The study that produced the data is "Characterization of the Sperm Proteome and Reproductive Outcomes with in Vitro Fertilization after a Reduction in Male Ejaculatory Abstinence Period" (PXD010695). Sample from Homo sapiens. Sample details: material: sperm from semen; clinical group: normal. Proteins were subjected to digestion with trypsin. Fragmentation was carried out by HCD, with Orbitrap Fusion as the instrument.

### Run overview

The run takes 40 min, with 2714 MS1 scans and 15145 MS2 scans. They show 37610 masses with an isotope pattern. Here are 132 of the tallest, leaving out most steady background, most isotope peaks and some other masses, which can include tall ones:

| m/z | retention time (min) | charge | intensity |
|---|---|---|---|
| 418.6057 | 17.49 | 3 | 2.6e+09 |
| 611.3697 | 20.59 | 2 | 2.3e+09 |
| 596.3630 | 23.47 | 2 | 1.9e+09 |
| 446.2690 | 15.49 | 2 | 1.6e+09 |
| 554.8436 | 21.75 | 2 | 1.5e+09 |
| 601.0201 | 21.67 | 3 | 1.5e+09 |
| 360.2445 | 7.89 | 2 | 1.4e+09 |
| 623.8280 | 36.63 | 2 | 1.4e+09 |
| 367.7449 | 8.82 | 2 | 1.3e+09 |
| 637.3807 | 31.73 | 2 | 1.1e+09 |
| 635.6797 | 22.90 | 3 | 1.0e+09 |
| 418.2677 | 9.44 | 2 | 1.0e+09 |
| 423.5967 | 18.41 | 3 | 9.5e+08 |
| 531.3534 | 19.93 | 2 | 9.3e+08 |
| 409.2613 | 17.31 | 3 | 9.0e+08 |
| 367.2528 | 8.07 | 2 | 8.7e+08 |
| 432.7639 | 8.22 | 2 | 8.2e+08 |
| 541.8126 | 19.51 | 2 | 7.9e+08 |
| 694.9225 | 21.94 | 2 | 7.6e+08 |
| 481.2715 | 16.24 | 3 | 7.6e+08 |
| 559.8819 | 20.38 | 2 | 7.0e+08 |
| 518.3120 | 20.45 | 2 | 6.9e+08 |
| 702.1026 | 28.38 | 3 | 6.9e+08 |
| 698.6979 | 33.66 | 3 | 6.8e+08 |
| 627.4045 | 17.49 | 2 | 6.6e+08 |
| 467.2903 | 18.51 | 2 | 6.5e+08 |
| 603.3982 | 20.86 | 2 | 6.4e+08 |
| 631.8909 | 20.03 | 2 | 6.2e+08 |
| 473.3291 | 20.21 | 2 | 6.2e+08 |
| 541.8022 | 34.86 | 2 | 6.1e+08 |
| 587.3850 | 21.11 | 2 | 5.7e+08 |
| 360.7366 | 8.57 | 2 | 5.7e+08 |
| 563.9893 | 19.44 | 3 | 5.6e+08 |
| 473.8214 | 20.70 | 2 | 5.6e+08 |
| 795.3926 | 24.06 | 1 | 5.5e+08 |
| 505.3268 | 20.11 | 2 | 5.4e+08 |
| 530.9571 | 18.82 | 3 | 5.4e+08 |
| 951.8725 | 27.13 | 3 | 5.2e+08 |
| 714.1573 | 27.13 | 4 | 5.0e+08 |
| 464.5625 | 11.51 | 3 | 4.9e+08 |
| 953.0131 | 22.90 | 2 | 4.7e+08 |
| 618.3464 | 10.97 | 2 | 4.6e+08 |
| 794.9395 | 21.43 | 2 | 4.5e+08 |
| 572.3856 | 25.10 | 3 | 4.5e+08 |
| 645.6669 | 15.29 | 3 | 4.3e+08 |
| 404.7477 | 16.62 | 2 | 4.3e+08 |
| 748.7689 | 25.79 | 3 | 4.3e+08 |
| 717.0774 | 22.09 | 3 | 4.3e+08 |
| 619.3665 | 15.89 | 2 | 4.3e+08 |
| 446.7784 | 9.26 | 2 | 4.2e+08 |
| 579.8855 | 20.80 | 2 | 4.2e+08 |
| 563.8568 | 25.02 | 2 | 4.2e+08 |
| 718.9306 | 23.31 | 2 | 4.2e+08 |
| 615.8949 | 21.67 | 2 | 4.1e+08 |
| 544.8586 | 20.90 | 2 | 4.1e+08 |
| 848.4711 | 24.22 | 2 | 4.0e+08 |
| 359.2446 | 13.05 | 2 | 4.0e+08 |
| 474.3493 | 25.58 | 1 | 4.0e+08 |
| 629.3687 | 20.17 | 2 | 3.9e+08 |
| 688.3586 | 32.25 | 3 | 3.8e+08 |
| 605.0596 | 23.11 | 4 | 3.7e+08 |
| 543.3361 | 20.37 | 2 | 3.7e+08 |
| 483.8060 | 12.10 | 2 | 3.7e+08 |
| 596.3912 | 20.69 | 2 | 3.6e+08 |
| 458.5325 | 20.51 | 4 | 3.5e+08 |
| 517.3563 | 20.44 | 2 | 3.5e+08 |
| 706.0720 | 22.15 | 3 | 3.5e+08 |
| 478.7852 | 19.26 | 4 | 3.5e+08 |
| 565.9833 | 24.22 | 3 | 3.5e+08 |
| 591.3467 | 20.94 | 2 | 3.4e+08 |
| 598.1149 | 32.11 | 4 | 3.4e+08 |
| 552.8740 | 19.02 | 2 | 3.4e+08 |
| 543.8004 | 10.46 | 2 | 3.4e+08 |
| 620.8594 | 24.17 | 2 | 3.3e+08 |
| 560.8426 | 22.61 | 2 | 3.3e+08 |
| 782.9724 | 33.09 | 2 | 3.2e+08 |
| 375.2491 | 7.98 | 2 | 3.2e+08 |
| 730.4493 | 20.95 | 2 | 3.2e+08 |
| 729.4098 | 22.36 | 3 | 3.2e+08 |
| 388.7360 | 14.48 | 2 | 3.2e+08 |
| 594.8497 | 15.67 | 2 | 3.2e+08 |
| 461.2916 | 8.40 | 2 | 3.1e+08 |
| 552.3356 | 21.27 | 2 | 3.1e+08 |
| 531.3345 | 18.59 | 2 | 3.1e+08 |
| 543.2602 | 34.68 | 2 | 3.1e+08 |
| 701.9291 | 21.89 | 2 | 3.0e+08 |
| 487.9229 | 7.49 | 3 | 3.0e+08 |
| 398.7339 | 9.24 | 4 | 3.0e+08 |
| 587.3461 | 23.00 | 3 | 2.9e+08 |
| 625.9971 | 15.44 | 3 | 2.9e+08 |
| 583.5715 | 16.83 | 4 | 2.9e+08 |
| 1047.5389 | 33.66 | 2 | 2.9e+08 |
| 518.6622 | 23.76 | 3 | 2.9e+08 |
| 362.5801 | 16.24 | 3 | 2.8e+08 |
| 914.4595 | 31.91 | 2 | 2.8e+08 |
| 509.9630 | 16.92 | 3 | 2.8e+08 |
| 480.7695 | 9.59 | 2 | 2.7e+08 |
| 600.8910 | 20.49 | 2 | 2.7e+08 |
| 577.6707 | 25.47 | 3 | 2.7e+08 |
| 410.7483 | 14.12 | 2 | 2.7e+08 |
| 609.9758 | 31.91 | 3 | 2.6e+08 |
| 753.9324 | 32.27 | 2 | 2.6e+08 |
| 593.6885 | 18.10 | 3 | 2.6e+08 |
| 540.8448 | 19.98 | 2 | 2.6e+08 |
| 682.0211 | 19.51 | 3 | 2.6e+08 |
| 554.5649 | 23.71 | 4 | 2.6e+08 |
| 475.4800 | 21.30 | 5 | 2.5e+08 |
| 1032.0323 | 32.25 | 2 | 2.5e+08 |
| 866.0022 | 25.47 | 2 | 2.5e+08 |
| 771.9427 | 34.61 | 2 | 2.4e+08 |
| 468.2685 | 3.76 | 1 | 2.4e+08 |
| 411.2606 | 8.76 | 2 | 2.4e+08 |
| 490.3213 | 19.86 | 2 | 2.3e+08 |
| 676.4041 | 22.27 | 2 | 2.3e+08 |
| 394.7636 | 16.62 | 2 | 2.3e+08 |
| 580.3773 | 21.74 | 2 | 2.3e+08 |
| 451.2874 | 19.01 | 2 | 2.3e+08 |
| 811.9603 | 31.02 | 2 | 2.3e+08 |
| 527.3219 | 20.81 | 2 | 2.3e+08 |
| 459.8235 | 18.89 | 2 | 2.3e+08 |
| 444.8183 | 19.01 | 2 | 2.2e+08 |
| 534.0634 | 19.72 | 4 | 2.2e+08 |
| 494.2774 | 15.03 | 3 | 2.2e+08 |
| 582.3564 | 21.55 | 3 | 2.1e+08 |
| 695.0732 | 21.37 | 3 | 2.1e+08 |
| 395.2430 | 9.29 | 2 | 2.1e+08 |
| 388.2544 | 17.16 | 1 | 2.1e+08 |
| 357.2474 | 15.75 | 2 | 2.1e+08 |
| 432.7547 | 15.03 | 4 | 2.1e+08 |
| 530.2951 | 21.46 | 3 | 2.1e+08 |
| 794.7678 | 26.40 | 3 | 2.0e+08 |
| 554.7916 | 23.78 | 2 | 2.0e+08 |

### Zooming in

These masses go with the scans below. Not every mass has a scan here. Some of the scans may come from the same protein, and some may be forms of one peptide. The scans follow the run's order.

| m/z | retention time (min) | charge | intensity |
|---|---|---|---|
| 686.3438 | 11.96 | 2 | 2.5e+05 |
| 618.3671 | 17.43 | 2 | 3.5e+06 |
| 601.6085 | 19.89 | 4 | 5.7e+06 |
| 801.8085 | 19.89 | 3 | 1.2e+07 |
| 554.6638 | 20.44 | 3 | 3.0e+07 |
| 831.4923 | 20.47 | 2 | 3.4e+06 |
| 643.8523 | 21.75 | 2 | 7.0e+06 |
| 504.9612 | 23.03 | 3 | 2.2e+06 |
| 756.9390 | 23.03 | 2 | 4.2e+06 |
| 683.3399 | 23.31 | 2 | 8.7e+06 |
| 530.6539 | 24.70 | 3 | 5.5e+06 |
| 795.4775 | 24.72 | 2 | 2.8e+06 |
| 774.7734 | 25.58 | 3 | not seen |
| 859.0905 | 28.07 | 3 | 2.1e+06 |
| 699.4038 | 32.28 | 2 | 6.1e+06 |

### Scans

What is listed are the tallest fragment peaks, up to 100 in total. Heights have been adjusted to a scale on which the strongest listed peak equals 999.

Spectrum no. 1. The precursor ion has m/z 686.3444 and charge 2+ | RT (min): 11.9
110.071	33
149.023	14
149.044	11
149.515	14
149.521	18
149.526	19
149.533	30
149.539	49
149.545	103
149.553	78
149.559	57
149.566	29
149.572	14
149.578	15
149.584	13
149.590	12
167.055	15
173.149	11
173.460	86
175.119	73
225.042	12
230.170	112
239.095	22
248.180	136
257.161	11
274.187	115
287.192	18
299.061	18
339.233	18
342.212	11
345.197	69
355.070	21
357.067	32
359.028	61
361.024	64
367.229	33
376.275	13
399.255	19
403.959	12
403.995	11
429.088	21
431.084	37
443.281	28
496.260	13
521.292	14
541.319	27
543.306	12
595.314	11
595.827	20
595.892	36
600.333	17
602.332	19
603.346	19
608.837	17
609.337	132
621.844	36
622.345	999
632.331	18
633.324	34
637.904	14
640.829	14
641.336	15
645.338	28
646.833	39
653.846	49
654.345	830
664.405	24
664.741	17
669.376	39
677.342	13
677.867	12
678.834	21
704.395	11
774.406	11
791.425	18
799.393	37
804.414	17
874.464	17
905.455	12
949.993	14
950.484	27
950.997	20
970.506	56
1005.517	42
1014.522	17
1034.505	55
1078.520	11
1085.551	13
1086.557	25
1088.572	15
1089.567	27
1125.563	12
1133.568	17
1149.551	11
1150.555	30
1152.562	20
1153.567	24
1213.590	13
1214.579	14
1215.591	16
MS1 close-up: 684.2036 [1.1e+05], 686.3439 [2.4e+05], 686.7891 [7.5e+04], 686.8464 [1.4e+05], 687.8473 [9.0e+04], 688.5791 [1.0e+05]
Proposed peptide: (+229.16)-GM(+15.99)M(+15.99)STVTEVR [0.90]
Source protein: Proteasome adapter and scaffold protein ECM29 (ECPAS, Q5VYK3)
Fragment ions: 175.12 [y1], 274.19 [y2], 603.35 [y5], 704.40 [y6], 791.43 [y7], 287.19 [b1], 257.16 [y2-NH3], 774.41 [y7-NH3], 874.46 [y8-CH4SO], 804.41 [b6-CH4SO], 905.46 [b7-CH4SO], 1034.51 [b8-CH4SO], 1133.57 [b9-CH4SO], 654.35 [precursor-CH4SO(2+)], 677.34 [precursor-H2O(2+)], 230.17 [whole tag]

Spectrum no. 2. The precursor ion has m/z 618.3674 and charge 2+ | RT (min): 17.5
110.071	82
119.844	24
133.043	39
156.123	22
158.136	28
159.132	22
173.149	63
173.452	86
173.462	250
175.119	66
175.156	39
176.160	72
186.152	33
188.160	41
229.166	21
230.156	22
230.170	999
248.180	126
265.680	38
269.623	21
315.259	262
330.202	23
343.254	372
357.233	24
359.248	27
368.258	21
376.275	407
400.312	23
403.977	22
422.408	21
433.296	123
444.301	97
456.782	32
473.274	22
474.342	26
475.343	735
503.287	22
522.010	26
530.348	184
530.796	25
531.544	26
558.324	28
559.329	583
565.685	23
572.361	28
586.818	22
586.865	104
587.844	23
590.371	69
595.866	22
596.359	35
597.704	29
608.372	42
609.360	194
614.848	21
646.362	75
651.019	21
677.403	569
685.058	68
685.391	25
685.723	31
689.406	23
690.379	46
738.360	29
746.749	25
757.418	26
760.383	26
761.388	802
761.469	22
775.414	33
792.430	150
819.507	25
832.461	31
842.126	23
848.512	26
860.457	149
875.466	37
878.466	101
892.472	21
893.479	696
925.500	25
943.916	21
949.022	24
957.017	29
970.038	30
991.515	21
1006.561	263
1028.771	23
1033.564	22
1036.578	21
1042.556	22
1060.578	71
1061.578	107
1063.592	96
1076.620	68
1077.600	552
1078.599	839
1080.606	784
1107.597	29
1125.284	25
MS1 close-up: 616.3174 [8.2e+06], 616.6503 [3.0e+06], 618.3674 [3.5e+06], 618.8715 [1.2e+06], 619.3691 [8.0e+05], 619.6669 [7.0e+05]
Proposed peptide: (+229.16)-ITDSDVK(+229.16) [0.99]
Source protein: Izumo sperm-egg fusion protein 1 (IZUMO1, Q8IYV9)
Fragment ions: 376.28 [y1], 475.34 [y2], 590.37 [y3], 677.40 [y4], 792.43 [y5], 893.48 [y6], 343.25 [b1], 444.30 [b2], 559.33 [b3], 646.36 [b4], 761.39 [b5], 860.46 [b6], 359.25 [y1-NH3], 572.36 [y3-H2O], 330.20 [y4-H2O(2+)], 875.47 [y6-H2O], 315.26 [a1], 832.46 [a6], 609.36 [precursor-H2O(2+)], 230.17 [whole tag]

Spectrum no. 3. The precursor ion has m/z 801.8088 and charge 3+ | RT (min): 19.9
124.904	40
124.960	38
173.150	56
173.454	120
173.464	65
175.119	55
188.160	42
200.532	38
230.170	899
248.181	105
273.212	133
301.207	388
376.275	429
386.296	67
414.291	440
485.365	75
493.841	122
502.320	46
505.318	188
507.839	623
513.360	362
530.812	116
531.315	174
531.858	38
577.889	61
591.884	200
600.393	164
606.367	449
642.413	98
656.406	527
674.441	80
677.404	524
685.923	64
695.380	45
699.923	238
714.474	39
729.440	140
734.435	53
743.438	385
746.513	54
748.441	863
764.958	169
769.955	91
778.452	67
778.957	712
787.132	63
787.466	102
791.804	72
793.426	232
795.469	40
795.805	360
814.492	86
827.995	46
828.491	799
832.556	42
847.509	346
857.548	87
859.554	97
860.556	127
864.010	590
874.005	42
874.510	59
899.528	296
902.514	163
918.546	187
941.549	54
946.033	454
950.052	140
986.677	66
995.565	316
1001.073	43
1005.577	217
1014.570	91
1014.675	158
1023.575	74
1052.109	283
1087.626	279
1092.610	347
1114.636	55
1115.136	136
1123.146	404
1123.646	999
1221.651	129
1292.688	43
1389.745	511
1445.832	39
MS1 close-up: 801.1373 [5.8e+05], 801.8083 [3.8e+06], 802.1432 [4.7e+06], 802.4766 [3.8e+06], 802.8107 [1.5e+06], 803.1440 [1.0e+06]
Proposed peptide: (+229.16)-ALVSGK(+229.16)PAESSAVAATEK(+229.16) [0.99]
Source protein: NADH dehydrogenase [ubiquinone] 1 alpha subcomplex subunit 7 (NDUFA7, O95182)
Fragment ions: 376.28 [y1], 505.32 [y2], 606.37 [y3], 677.40 [y4], 748.44 [y5], 847.51 [y6], 918.55 [y7], 1005.58 [y8], 1092.61 [y9], 1221.65 [y10], 1292.69 [y11], 1389.75 [y12], 695.38 [y12(2+)], 874.01 [y13(2+)], 902.51 [y14(2+)], 946.03 [y15(2+)], 995.57 [y16(2+)], 1052.11 [y17(2+)], 301.21 [b1], 414.29 [b2], 513.36 [b3], 600.39 [b4], 1014.68 [b6], 507.84 [b6(2+)], 591.88 [b8(2+)], 656.41 [b9(2+)], 699.92 [b10(2+)], 743.44 [b11(2+)], 778.96 [b12(2+)], 828.49 [b13(2+)], 864.01 [b14(2+)], 899.53 [b15(2+)], 950.05 [b16(2+)], 1014.57 [b17(2+)], 734.44 [b11-H2O(2+)], 769.96 [b12-H2O(2+)], 273.21 [a1], 386.30 [a2], 485.37 [a3], 986.68 [a6], 795.81 [precursor-H2O(3+)], 502.32 [SGK(+229.16) internal], 230.17 [whole tag], 874.51 [y13(2+)+i]

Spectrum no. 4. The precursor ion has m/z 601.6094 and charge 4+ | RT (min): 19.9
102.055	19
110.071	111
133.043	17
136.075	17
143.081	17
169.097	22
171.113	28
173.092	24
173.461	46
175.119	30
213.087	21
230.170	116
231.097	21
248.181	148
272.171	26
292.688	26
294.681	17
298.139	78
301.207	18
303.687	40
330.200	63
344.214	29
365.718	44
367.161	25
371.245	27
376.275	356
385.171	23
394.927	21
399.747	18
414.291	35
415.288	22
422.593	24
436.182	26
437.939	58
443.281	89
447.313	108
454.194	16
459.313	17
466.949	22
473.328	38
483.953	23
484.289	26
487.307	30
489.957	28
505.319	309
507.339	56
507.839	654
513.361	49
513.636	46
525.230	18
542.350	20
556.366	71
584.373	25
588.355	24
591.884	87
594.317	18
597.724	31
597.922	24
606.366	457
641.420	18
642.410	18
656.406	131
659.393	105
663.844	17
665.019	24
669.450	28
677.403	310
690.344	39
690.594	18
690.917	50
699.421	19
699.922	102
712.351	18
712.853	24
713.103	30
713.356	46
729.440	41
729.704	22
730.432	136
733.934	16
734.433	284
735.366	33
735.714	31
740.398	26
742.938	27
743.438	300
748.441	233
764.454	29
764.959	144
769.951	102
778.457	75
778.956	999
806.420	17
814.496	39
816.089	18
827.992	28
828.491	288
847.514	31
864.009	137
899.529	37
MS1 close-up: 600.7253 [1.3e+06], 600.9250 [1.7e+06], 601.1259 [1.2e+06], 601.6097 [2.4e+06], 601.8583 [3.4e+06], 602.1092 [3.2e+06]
The same neutral mass as scan 3, in a different charge state and at about the same time. The peaks in common include that scan's b14(2+), b15(2+), y1, y2, y3, y4, y5 and y6.
Proposed peptide: (+229.16)-ALVSGK(+229.16)PAESSAVAATEK(+229.16) [0.99]
Source protein: NADH dehydrogenase [ubiquinone] 1 alpha subcomplex subunit 7 (NDUFA7, O95182)
Fragment ions: 376.28 [y1], 505.32 [y2], 606.37 [y3], 303.69 [y3(2+)], 677.40 [y4], 748.44 [y5], 847.51 [y6], 301.21 [b1], 414.29 [b2], 513.36 [b3], 507.84 [b6(2+)], 556.37 [b7(2+)], 591.88 [b8(2+)], 656.41 [b9(2+)], 699.92 [b10(2+)], 743.44 [b11(2+)], 778.96 [b12(2+)], 828.49 [b13(2+)], 864.01 [b14(2+)], 899.53 [b15(2+)], 487.31 [y2-H2O], 588.36 [y3-H2O], 294.68 [y3-H2O(2+)], 659.39 [y4-H2O], 330.20 [y4-H2O(2+)], 730.43 [y5-H2O], 365.72 [y5-H2O(2+)], 690.92 [b10-H2O(2+)], 734.43 [b11-H2O(2+)], 769.95 [b12-H2O(2+)], 143.08 [AA internal], 169.10 [PA internal], 171.11 [AV internal], 173.09 [AT internal], 213.09 [TE-H2O internal], 231.10 [TE internal], 298.14 [PAE internal], 385.17 [PAES internal], 415.29 [GK(+229.16) internal], 102.06 [imm. E], 230.17 [whole tag]

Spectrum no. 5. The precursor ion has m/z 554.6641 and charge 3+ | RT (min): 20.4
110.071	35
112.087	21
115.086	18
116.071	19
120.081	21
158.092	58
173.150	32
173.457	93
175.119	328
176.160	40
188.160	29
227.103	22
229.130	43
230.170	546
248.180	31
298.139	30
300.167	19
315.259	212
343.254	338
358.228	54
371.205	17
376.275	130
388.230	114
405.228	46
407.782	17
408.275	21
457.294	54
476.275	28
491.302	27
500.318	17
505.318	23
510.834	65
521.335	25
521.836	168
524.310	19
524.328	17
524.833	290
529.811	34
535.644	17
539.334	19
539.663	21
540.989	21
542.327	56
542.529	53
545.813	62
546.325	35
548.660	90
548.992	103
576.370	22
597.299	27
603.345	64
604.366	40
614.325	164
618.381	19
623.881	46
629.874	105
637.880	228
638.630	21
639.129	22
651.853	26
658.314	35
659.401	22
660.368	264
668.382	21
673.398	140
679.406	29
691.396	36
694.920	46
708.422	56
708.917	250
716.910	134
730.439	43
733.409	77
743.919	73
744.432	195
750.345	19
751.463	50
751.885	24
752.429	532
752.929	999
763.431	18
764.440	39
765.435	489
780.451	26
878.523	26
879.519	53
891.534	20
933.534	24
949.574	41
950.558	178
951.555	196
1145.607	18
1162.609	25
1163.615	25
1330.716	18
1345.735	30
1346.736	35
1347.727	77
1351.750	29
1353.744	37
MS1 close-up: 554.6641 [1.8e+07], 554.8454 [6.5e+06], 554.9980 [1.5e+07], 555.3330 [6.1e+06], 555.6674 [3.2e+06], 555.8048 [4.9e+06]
Proposed peptide: (+229.16)-INFSK(+229.16)PEAAAR [0.99]
Source protein: Calcipressin-3 (RCAN3, Q9UKA8)
Fragment ions: 175.12 [y1], 388.23 [y4], 614.33 [y6], 529.81 [y8(2+)], 603.35 [y9(2+)], 660.37 [y10(2+)], 343.25 [b1], 457.29 [b2], 604.37 [b3], 691.40 [b4], 524.83 [b5(2+)], 637.88 [b7(2+)], 673.40 [b8(2+)], 708.92 [b9(2+)], 744.43 [b10(2+)], 158.09 [y1-NH3], 229.13 [y2-NH3], 300.17 [y3-NH3], 371.21 [y4-NH3], 597.30 [y6-NH3], 651.85 [y10-NH3(2+)], 315.26 [a1], 576.37 [a3], 548.66 [precursor-H2O(3+)], 548.99 [precursor-NH3(3+)], 298.14 [PEA internal], 112.09 [imm. R-NH3], 120.08 [imm. F], 230.17 [whole tag]

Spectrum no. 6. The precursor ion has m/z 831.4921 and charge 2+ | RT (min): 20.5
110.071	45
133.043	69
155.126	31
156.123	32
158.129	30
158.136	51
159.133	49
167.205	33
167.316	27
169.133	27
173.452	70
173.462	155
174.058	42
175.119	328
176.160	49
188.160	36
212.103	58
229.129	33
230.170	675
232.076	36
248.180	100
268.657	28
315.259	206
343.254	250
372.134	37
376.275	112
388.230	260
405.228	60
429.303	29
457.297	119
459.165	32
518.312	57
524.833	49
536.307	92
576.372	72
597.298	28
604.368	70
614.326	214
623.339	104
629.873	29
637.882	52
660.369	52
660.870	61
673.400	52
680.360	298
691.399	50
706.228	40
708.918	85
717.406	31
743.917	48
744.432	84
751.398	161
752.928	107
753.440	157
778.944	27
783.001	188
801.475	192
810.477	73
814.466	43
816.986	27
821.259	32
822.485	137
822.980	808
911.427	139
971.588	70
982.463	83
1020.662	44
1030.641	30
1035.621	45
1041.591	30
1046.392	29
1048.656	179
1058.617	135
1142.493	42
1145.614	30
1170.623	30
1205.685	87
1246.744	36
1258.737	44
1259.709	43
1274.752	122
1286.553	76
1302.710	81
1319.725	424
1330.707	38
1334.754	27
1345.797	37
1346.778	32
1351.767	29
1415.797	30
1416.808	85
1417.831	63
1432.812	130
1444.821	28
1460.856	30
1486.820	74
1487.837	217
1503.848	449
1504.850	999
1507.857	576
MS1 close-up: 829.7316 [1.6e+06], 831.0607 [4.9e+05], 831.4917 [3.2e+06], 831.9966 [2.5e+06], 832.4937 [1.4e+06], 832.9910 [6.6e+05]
The same neutral mass as scan 5, in a different charge state and at about the same time. Shared peaks include scan 5's b7(2+), b8(2+), b9(2+), b10(2+), y1, y4, y6 and y10(2+).
Proposed peptide: (+229.16)-INFSK(+229.16)PEAAAR [0.99]
Source protein: Calcipressin-3 (RCAN3, Q9UKA8)
Fragment ions: 175.12 [y1], 388.23 [y4], 614.33 [y6], 971.59 [y7], 1058.62 [y8], 1205.69 [y9], 1319.73 [y10], 660.37 [y10(2+)], 343.25 [b1], 457.30 [b2], 604.37 [b3], 691.40 [b4], 1048.66 [b5], 524.83 [b5(2+)], 1274.75 [b7], 637.88 [b7(2+)], 1345.80 [b8], 673.40 [b8(2+)], 1416.81 [b9], 708.92 [b9(2+)], 744.43 [b10(2+)], 229.13 [y2-NH3], 597.30 [y6-NH3], 1041.59 [y8-NH3], 1302.71 [y10-NH3], 1030.64 [b5-H2O], 315.26 [a1], 429.30 [a2], 576.37 [a3], 1020.66 [a5], 822.49 [precursor-H2O(2+)], 822.98 [precursor-NH3(2+)], 230.17 [whole tag], 660.87 [y10(2+)+i]

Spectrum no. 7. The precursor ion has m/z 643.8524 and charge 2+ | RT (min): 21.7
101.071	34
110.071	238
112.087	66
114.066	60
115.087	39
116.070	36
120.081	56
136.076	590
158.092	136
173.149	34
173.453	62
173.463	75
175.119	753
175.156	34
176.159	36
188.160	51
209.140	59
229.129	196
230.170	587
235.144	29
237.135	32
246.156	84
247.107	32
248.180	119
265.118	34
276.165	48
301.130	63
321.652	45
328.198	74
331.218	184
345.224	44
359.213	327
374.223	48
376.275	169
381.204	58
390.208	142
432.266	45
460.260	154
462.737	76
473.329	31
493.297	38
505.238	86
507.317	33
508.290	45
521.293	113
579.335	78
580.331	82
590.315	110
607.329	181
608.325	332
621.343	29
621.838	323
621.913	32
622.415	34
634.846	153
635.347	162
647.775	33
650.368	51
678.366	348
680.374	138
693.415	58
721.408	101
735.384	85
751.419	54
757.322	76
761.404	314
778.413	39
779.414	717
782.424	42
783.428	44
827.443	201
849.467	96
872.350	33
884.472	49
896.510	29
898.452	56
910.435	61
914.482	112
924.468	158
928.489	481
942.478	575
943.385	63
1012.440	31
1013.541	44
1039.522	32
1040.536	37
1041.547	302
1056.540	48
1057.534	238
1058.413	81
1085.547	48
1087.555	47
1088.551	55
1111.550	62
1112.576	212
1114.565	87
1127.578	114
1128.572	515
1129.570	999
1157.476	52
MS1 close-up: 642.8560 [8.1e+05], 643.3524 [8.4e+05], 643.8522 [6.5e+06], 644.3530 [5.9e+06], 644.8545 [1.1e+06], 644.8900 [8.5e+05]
Proposed peptide: (+229.16)-ETFATYVAR [0.99]
Source protein: Izumo sperm-egg fusion protein 1 (IZUMO1, Q8IYV9)
Fragment ions: 175.12 [y1], 246.16 [y2], 345.22 [y3], 508.29 [y4], 680.37 [y6], 827.44 [y7], 928.49 [y8], 359.21 [b1], 460.26 [b2], 607.33 [b3], 678.37 [b4], 779.41 [b5], 942.48 [b6], 1041.55 [b7], 1112.58 [b8], 158.09 [y1-NH3], 229.13 [y2-NH3], 328.20 [y3-NH3], 761.40 [b5-H2O], 924.47 [b6-H2O], 331.22 [a1], 432.27 [a2], 579.34 [a3], 650.37 [a4], 751.42 [a5], 914.48 [a6], 634.85 [precursor-H2O(2+)], 247.11 [TY-H2O internal], 265.12 [TY internal], 112.09 [imm. R-NH3], 120.08 [imm. F], 136.08 [imm. Y], 230.17 [whole tag], 635.35 [precursor-H2O(2+)+i]

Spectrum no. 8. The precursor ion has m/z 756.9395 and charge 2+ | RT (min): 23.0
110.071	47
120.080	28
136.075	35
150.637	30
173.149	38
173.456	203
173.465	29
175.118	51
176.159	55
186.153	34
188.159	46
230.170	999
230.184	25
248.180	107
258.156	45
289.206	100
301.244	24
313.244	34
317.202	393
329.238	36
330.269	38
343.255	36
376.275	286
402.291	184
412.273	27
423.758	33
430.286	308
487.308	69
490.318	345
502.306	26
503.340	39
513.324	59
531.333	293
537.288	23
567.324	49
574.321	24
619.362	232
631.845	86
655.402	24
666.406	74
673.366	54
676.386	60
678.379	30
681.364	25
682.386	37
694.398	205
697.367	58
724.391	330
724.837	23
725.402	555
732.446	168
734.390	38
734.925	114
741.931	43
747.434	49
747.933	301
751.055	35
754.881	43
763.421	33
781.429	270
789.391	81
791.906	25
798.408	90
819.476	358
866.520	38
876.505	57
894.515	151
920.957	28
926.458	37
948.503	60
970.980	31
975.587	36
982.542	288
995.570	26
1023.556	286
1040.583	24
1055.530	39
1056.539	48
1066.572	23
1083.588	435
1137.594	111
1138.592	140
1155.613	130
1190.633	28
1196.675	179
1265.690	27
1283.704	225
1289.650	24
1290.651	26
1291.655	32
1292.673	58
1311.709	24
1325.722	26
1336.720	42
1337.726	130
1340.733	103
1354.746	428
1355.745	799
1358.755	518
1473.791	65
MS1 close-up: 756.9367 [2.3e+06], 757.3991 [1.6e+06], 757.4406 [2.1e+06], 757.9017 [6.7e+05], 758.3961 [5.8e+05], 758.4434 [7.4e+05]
Proposed peptide: (+229.16)-SITYSLENK(+229.16) [0.99]
Source protein: Proteasome adapter and scaffold protein ECM29 (ECPAS, Q5VYK3)
Fragment ions: 376.28 [y1], 490.32 [y2], 619.36 [y3], 732.45 [y4], 819.48 [y5], 982.54 [y6], 1083.59 [y7], 1196.68 [y8], 317.20 [b1], 430.29 [b2], 531.33 [b3], 694.40 [b4], 781.43 [b5], 894.52 [b6], 1023.56 [b7], 1137.59 [b8], 412.27 [b2-H2O], 513.32 [b3-H2O], 676.39 [b4-H2O], 763.42 [b5-H2O], 876.51 [b6-H2O], 289.21 [a1], 402.29 [a2], 503.34 [a3], 666.41 [a4], 866.52 [a6], 747.93 [precursor-H2O(2+)], 136.08 [imm. Y], 230.17 [whole tag], 1138.59 [b8+i]

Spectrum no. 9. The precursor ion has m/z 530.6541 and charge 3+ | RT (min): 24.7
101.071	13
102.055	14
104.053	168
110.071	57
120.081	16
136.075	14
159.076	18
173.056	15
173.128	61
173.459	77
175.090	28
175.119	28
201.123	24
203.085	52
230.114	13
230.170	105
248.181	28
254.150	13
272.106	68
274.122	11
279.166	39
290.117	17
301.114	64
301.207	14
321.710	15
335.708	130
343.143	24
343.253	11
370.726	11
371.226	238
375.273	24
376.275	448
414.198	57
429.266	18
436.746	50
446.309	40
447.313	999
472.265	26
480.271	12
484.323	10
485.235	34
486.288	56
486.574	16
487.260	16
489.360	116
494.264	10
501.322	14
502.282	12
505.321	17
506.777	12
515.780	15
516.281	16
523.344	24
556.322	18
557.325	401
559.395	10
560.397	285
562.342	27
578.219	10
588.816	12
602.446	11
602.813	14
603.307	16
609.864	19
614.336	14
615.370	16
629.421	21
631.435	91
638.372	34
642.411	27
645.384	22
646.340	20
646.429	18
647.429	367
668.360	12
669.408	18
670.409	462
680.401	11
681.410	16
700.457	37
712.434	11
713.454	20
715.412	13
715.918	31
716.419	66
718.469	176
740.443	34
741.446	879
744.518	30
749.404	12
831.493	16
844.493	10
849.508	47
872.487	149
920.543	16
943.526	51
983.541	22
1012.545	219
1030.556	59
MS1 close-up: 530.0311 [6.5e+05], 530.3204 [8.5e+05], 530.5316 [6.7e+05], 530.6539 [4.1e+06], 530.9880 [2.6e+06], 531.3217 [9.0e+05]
Proposed peptide: (+229.16)-AQGAIAMASIAK(+229.16) [0.99]
Source protein: Proteasome adapter and scaffold protein ECM29 (ECPAS, Q5VYK3)
Fragment ions: 376.28 [y1], 447.31 [y2], 560.40 [y3], 647.43 [y4], 718.47 [y5], 849.51 [y6], 920.54 [y7], 301.21 [b1], 429.27 [b2], 486.29 [b3], 557.33 [b4], 670.41 [b5], 741.45 [b6], 872.49 [b7], 943.53 [b8], 1030.56 [b9], 629.42 [y4-H2O], 700.46 [y5-H2O], 831.49 [y6-H2O], 1012.55 [b9-H2O], 642.41 [a5], 713.45 [a6], 844.49 [a7], 159.08 [AS internal], 173.13 [SI-CO internal], 175.09 [AM-CO internal], 201.12 [SI internal], 203.09 [AM internal], 272.11 [MAS-H2O internal], 274.12 [AMA internal], 290.12 [MAS internal], 101.07 [imm. Q], 104.05 [imm. M], 230.17 [whole tag]

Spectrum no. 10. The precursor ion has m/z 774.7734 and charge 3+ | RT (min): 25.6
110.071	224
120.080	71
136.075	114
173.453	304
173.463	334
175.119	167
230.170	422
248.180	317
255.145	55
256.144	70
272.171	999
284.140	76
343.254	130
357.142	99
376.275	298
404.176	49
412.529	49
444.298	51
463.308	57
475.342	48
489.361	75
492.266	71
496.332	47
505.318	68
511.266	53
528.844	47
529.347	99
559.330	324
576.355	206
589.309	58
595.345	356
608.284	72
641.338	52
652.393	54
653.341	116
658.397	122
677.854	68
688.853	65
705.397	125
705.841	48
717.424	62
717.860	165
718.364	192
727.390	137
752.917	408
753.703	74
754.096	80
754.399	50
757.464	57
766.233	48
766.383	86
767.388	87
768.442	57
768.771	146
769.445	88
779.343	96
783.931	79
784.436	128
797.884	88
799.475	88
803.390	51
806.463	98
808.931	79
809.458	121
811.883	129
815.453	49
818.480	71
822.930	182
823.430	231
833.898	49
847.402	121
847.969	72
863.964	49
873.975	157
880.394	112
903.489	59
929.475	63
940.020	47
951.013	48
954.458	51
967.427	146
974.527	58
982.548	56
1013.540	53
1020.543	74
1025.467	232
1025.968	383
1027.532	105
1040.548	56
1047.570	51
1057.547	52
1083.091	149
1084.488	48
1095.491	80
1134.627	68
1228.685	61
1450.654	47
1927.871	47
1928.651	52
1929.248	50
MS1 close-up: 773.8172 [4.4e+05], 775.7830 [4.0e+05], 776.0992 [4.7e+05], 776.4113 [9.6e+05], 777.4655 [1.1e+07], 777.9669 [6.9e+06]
Proposed peptide: (+229.16)-EK(+229.16)GSTLDLSDLEAEK(+229.16) [0.99]
Source protein: Stearoyl-CoA desaturase (SCD, O00767)
Fragment ions: 376.28 [y1], 505.32 [y2], 576.36 [y3], 705.40 [y4], 818.48 [y5], 1020.54 [y7], 982.55 [y14(2+)], 595.35 [b7(2+)], 752.92 [b10(2+)], 809.46 [b11(2+)], 873.98 [b12(2+)], 559.33 [y3-NH3], 768.77 [precursor-H2O(3+)], 230.17 [whole tag]

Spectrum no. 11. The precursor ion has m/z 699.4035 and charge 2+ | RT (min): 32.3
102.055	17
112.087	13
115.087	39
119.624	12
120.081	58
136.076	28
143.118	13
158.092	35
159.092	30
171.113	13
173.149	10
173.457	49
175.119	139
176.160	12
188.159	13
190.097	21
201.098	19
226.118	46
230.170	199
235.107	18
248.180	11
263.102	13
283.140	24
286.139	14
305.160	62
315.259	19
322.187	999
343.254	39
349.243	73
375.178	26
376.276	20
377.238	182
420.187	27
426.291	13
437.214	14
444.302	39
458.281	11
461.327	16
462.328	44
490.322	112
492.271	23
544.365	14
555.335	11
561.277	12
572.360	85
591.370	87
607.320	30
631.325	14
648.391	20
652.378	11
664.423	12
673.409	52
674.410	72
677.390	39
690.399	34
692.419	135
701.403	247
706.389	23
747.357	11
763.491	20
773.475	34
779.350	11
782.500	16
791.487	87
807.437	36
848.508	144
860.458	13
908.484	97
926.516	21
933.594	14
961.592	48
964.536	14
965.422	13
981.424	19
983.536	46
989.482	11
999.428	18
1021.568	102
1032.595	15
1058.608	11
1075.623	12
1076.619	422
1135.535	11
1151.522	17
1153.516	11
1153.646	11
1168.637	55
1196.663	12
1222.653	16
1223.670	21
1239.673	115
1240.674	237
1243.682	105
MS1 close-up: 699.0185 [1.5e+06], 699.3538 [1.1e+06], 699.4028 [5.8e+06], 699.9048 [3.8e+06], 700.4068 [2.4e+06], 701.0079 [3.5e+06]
Proposed peptide: (+229.16)-FITTVGIDFR [0.99]
Source protein: Ras-related protein Rab-27A (RAB27A, P51159) (or a close relative)
Fragment ions: 175.12 [y1], 322.19 [y2], 437.21 [y3], 607.32 [y5], 706.39 [y6], 807.44 [y7], 908.48 [y8], 1021.57 [y9], 377.24 [b1], 490.32 [b2], 591.37 [b3], 692.42 [b4], 791.49 [b5], 848.51 [b6], 961.59 [b7], 1076.62 [b8], 158.09 [y1-NH3], 305.16 [y2-NH3], 420.19 [y3-NH3], 674.41 [b4-H2O], 773.48 [b5-H2O], 1058.61 [b8-H2O], 349.24 [a1], 462.33 [a2], 664.42 [a4], 763.49 [a5], 933.59 [a7], 690.40 [precursor-H2O(2+)], 143.12 [GI-CO internal], 171.11 [GI internal], 235.11 [DF-CO internal], 263.10 [DF internal], 286.14 [GID internal], 112.09 [imm. R-NH3], 120.08 [imm. F], 230.17 [whole tag]

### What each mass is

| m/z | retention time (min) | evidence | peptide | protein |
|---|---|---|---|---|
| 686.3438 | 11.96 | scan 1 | (+229.16)-GM(+15.99)M(+15.99)STVTEVR | ECPAS |
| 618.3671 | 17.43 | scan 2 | (+229.16)-ITDSDVK(+229.16) | IZUMO1 |
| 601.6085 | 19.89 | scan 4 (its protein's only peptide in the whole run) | (+229.16)-ALVSGK(+229.16)PAESSAVAATEK(+229.16) | NDUFA7 (rests on one peptide) |
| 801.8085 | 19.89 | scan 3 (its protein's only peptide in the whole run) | (+229.16)-ALVSGK(+229.16)PAESSAVAATEK(+229.16) | NDUFA7 (rests on one peptide) |
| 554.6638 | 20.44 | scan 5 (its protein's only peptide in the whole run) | (+229.16)-INFSK(+229.16)PEAAAR | RCAN3 (rests on one peptide) |
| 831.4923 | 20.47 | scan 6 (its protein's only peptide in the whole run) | (+229.16)-INFSK(+229.16)PEAAAR | RCAN3 (rests on one peptide) |
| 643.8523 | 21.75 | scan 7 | (+229.16)-ETFATYVAR | IZUMO1 |
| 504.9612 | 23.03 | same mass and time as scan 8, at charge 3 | (+229.16)-SITYSLENK(+229.16) | ECPAS |
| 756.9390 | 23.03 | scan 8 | (+229.16)-SITYSLENK(+229.16) | ECPAS |
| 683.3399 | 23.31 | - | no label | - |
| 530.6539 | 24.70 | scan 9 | (+229.16)-AQGAIAMASIAK(+229.16) | ECPAS |
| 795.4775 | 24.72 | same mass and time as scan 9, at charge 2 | (+229.16)-AQGAIAMASIAK(+229.16) | ECPAS |
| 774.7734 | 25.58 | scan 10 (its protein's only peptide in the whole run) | (+229.16)-EK(+229.16)GSTLDLSDLEAEK(+229.16) | SCD (rests on one peptide) |
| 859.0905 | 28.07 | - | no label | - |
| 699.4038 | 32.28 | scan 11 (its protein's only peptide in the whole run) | (+229.16)-FITTVGIDFR | RAB27A (or a close relative) (rests on one peptide) |

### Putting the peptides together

- Scans 1, 8 and 9: 3 peptides of Proteasome adapter and scaffold protein ECM29 (ECPAS, Q5VYK3). These scans cover residues 1262-1271, 1545-1556 and 1770-1778 of its 1845 residues.
- Scans 2 and 7: 2 peptides of Izumo sperm-egg fusion protein 1 (IZUMO1, Q8IYV9). These scans cover residues 97-103 and 120-128 of its 350 residues.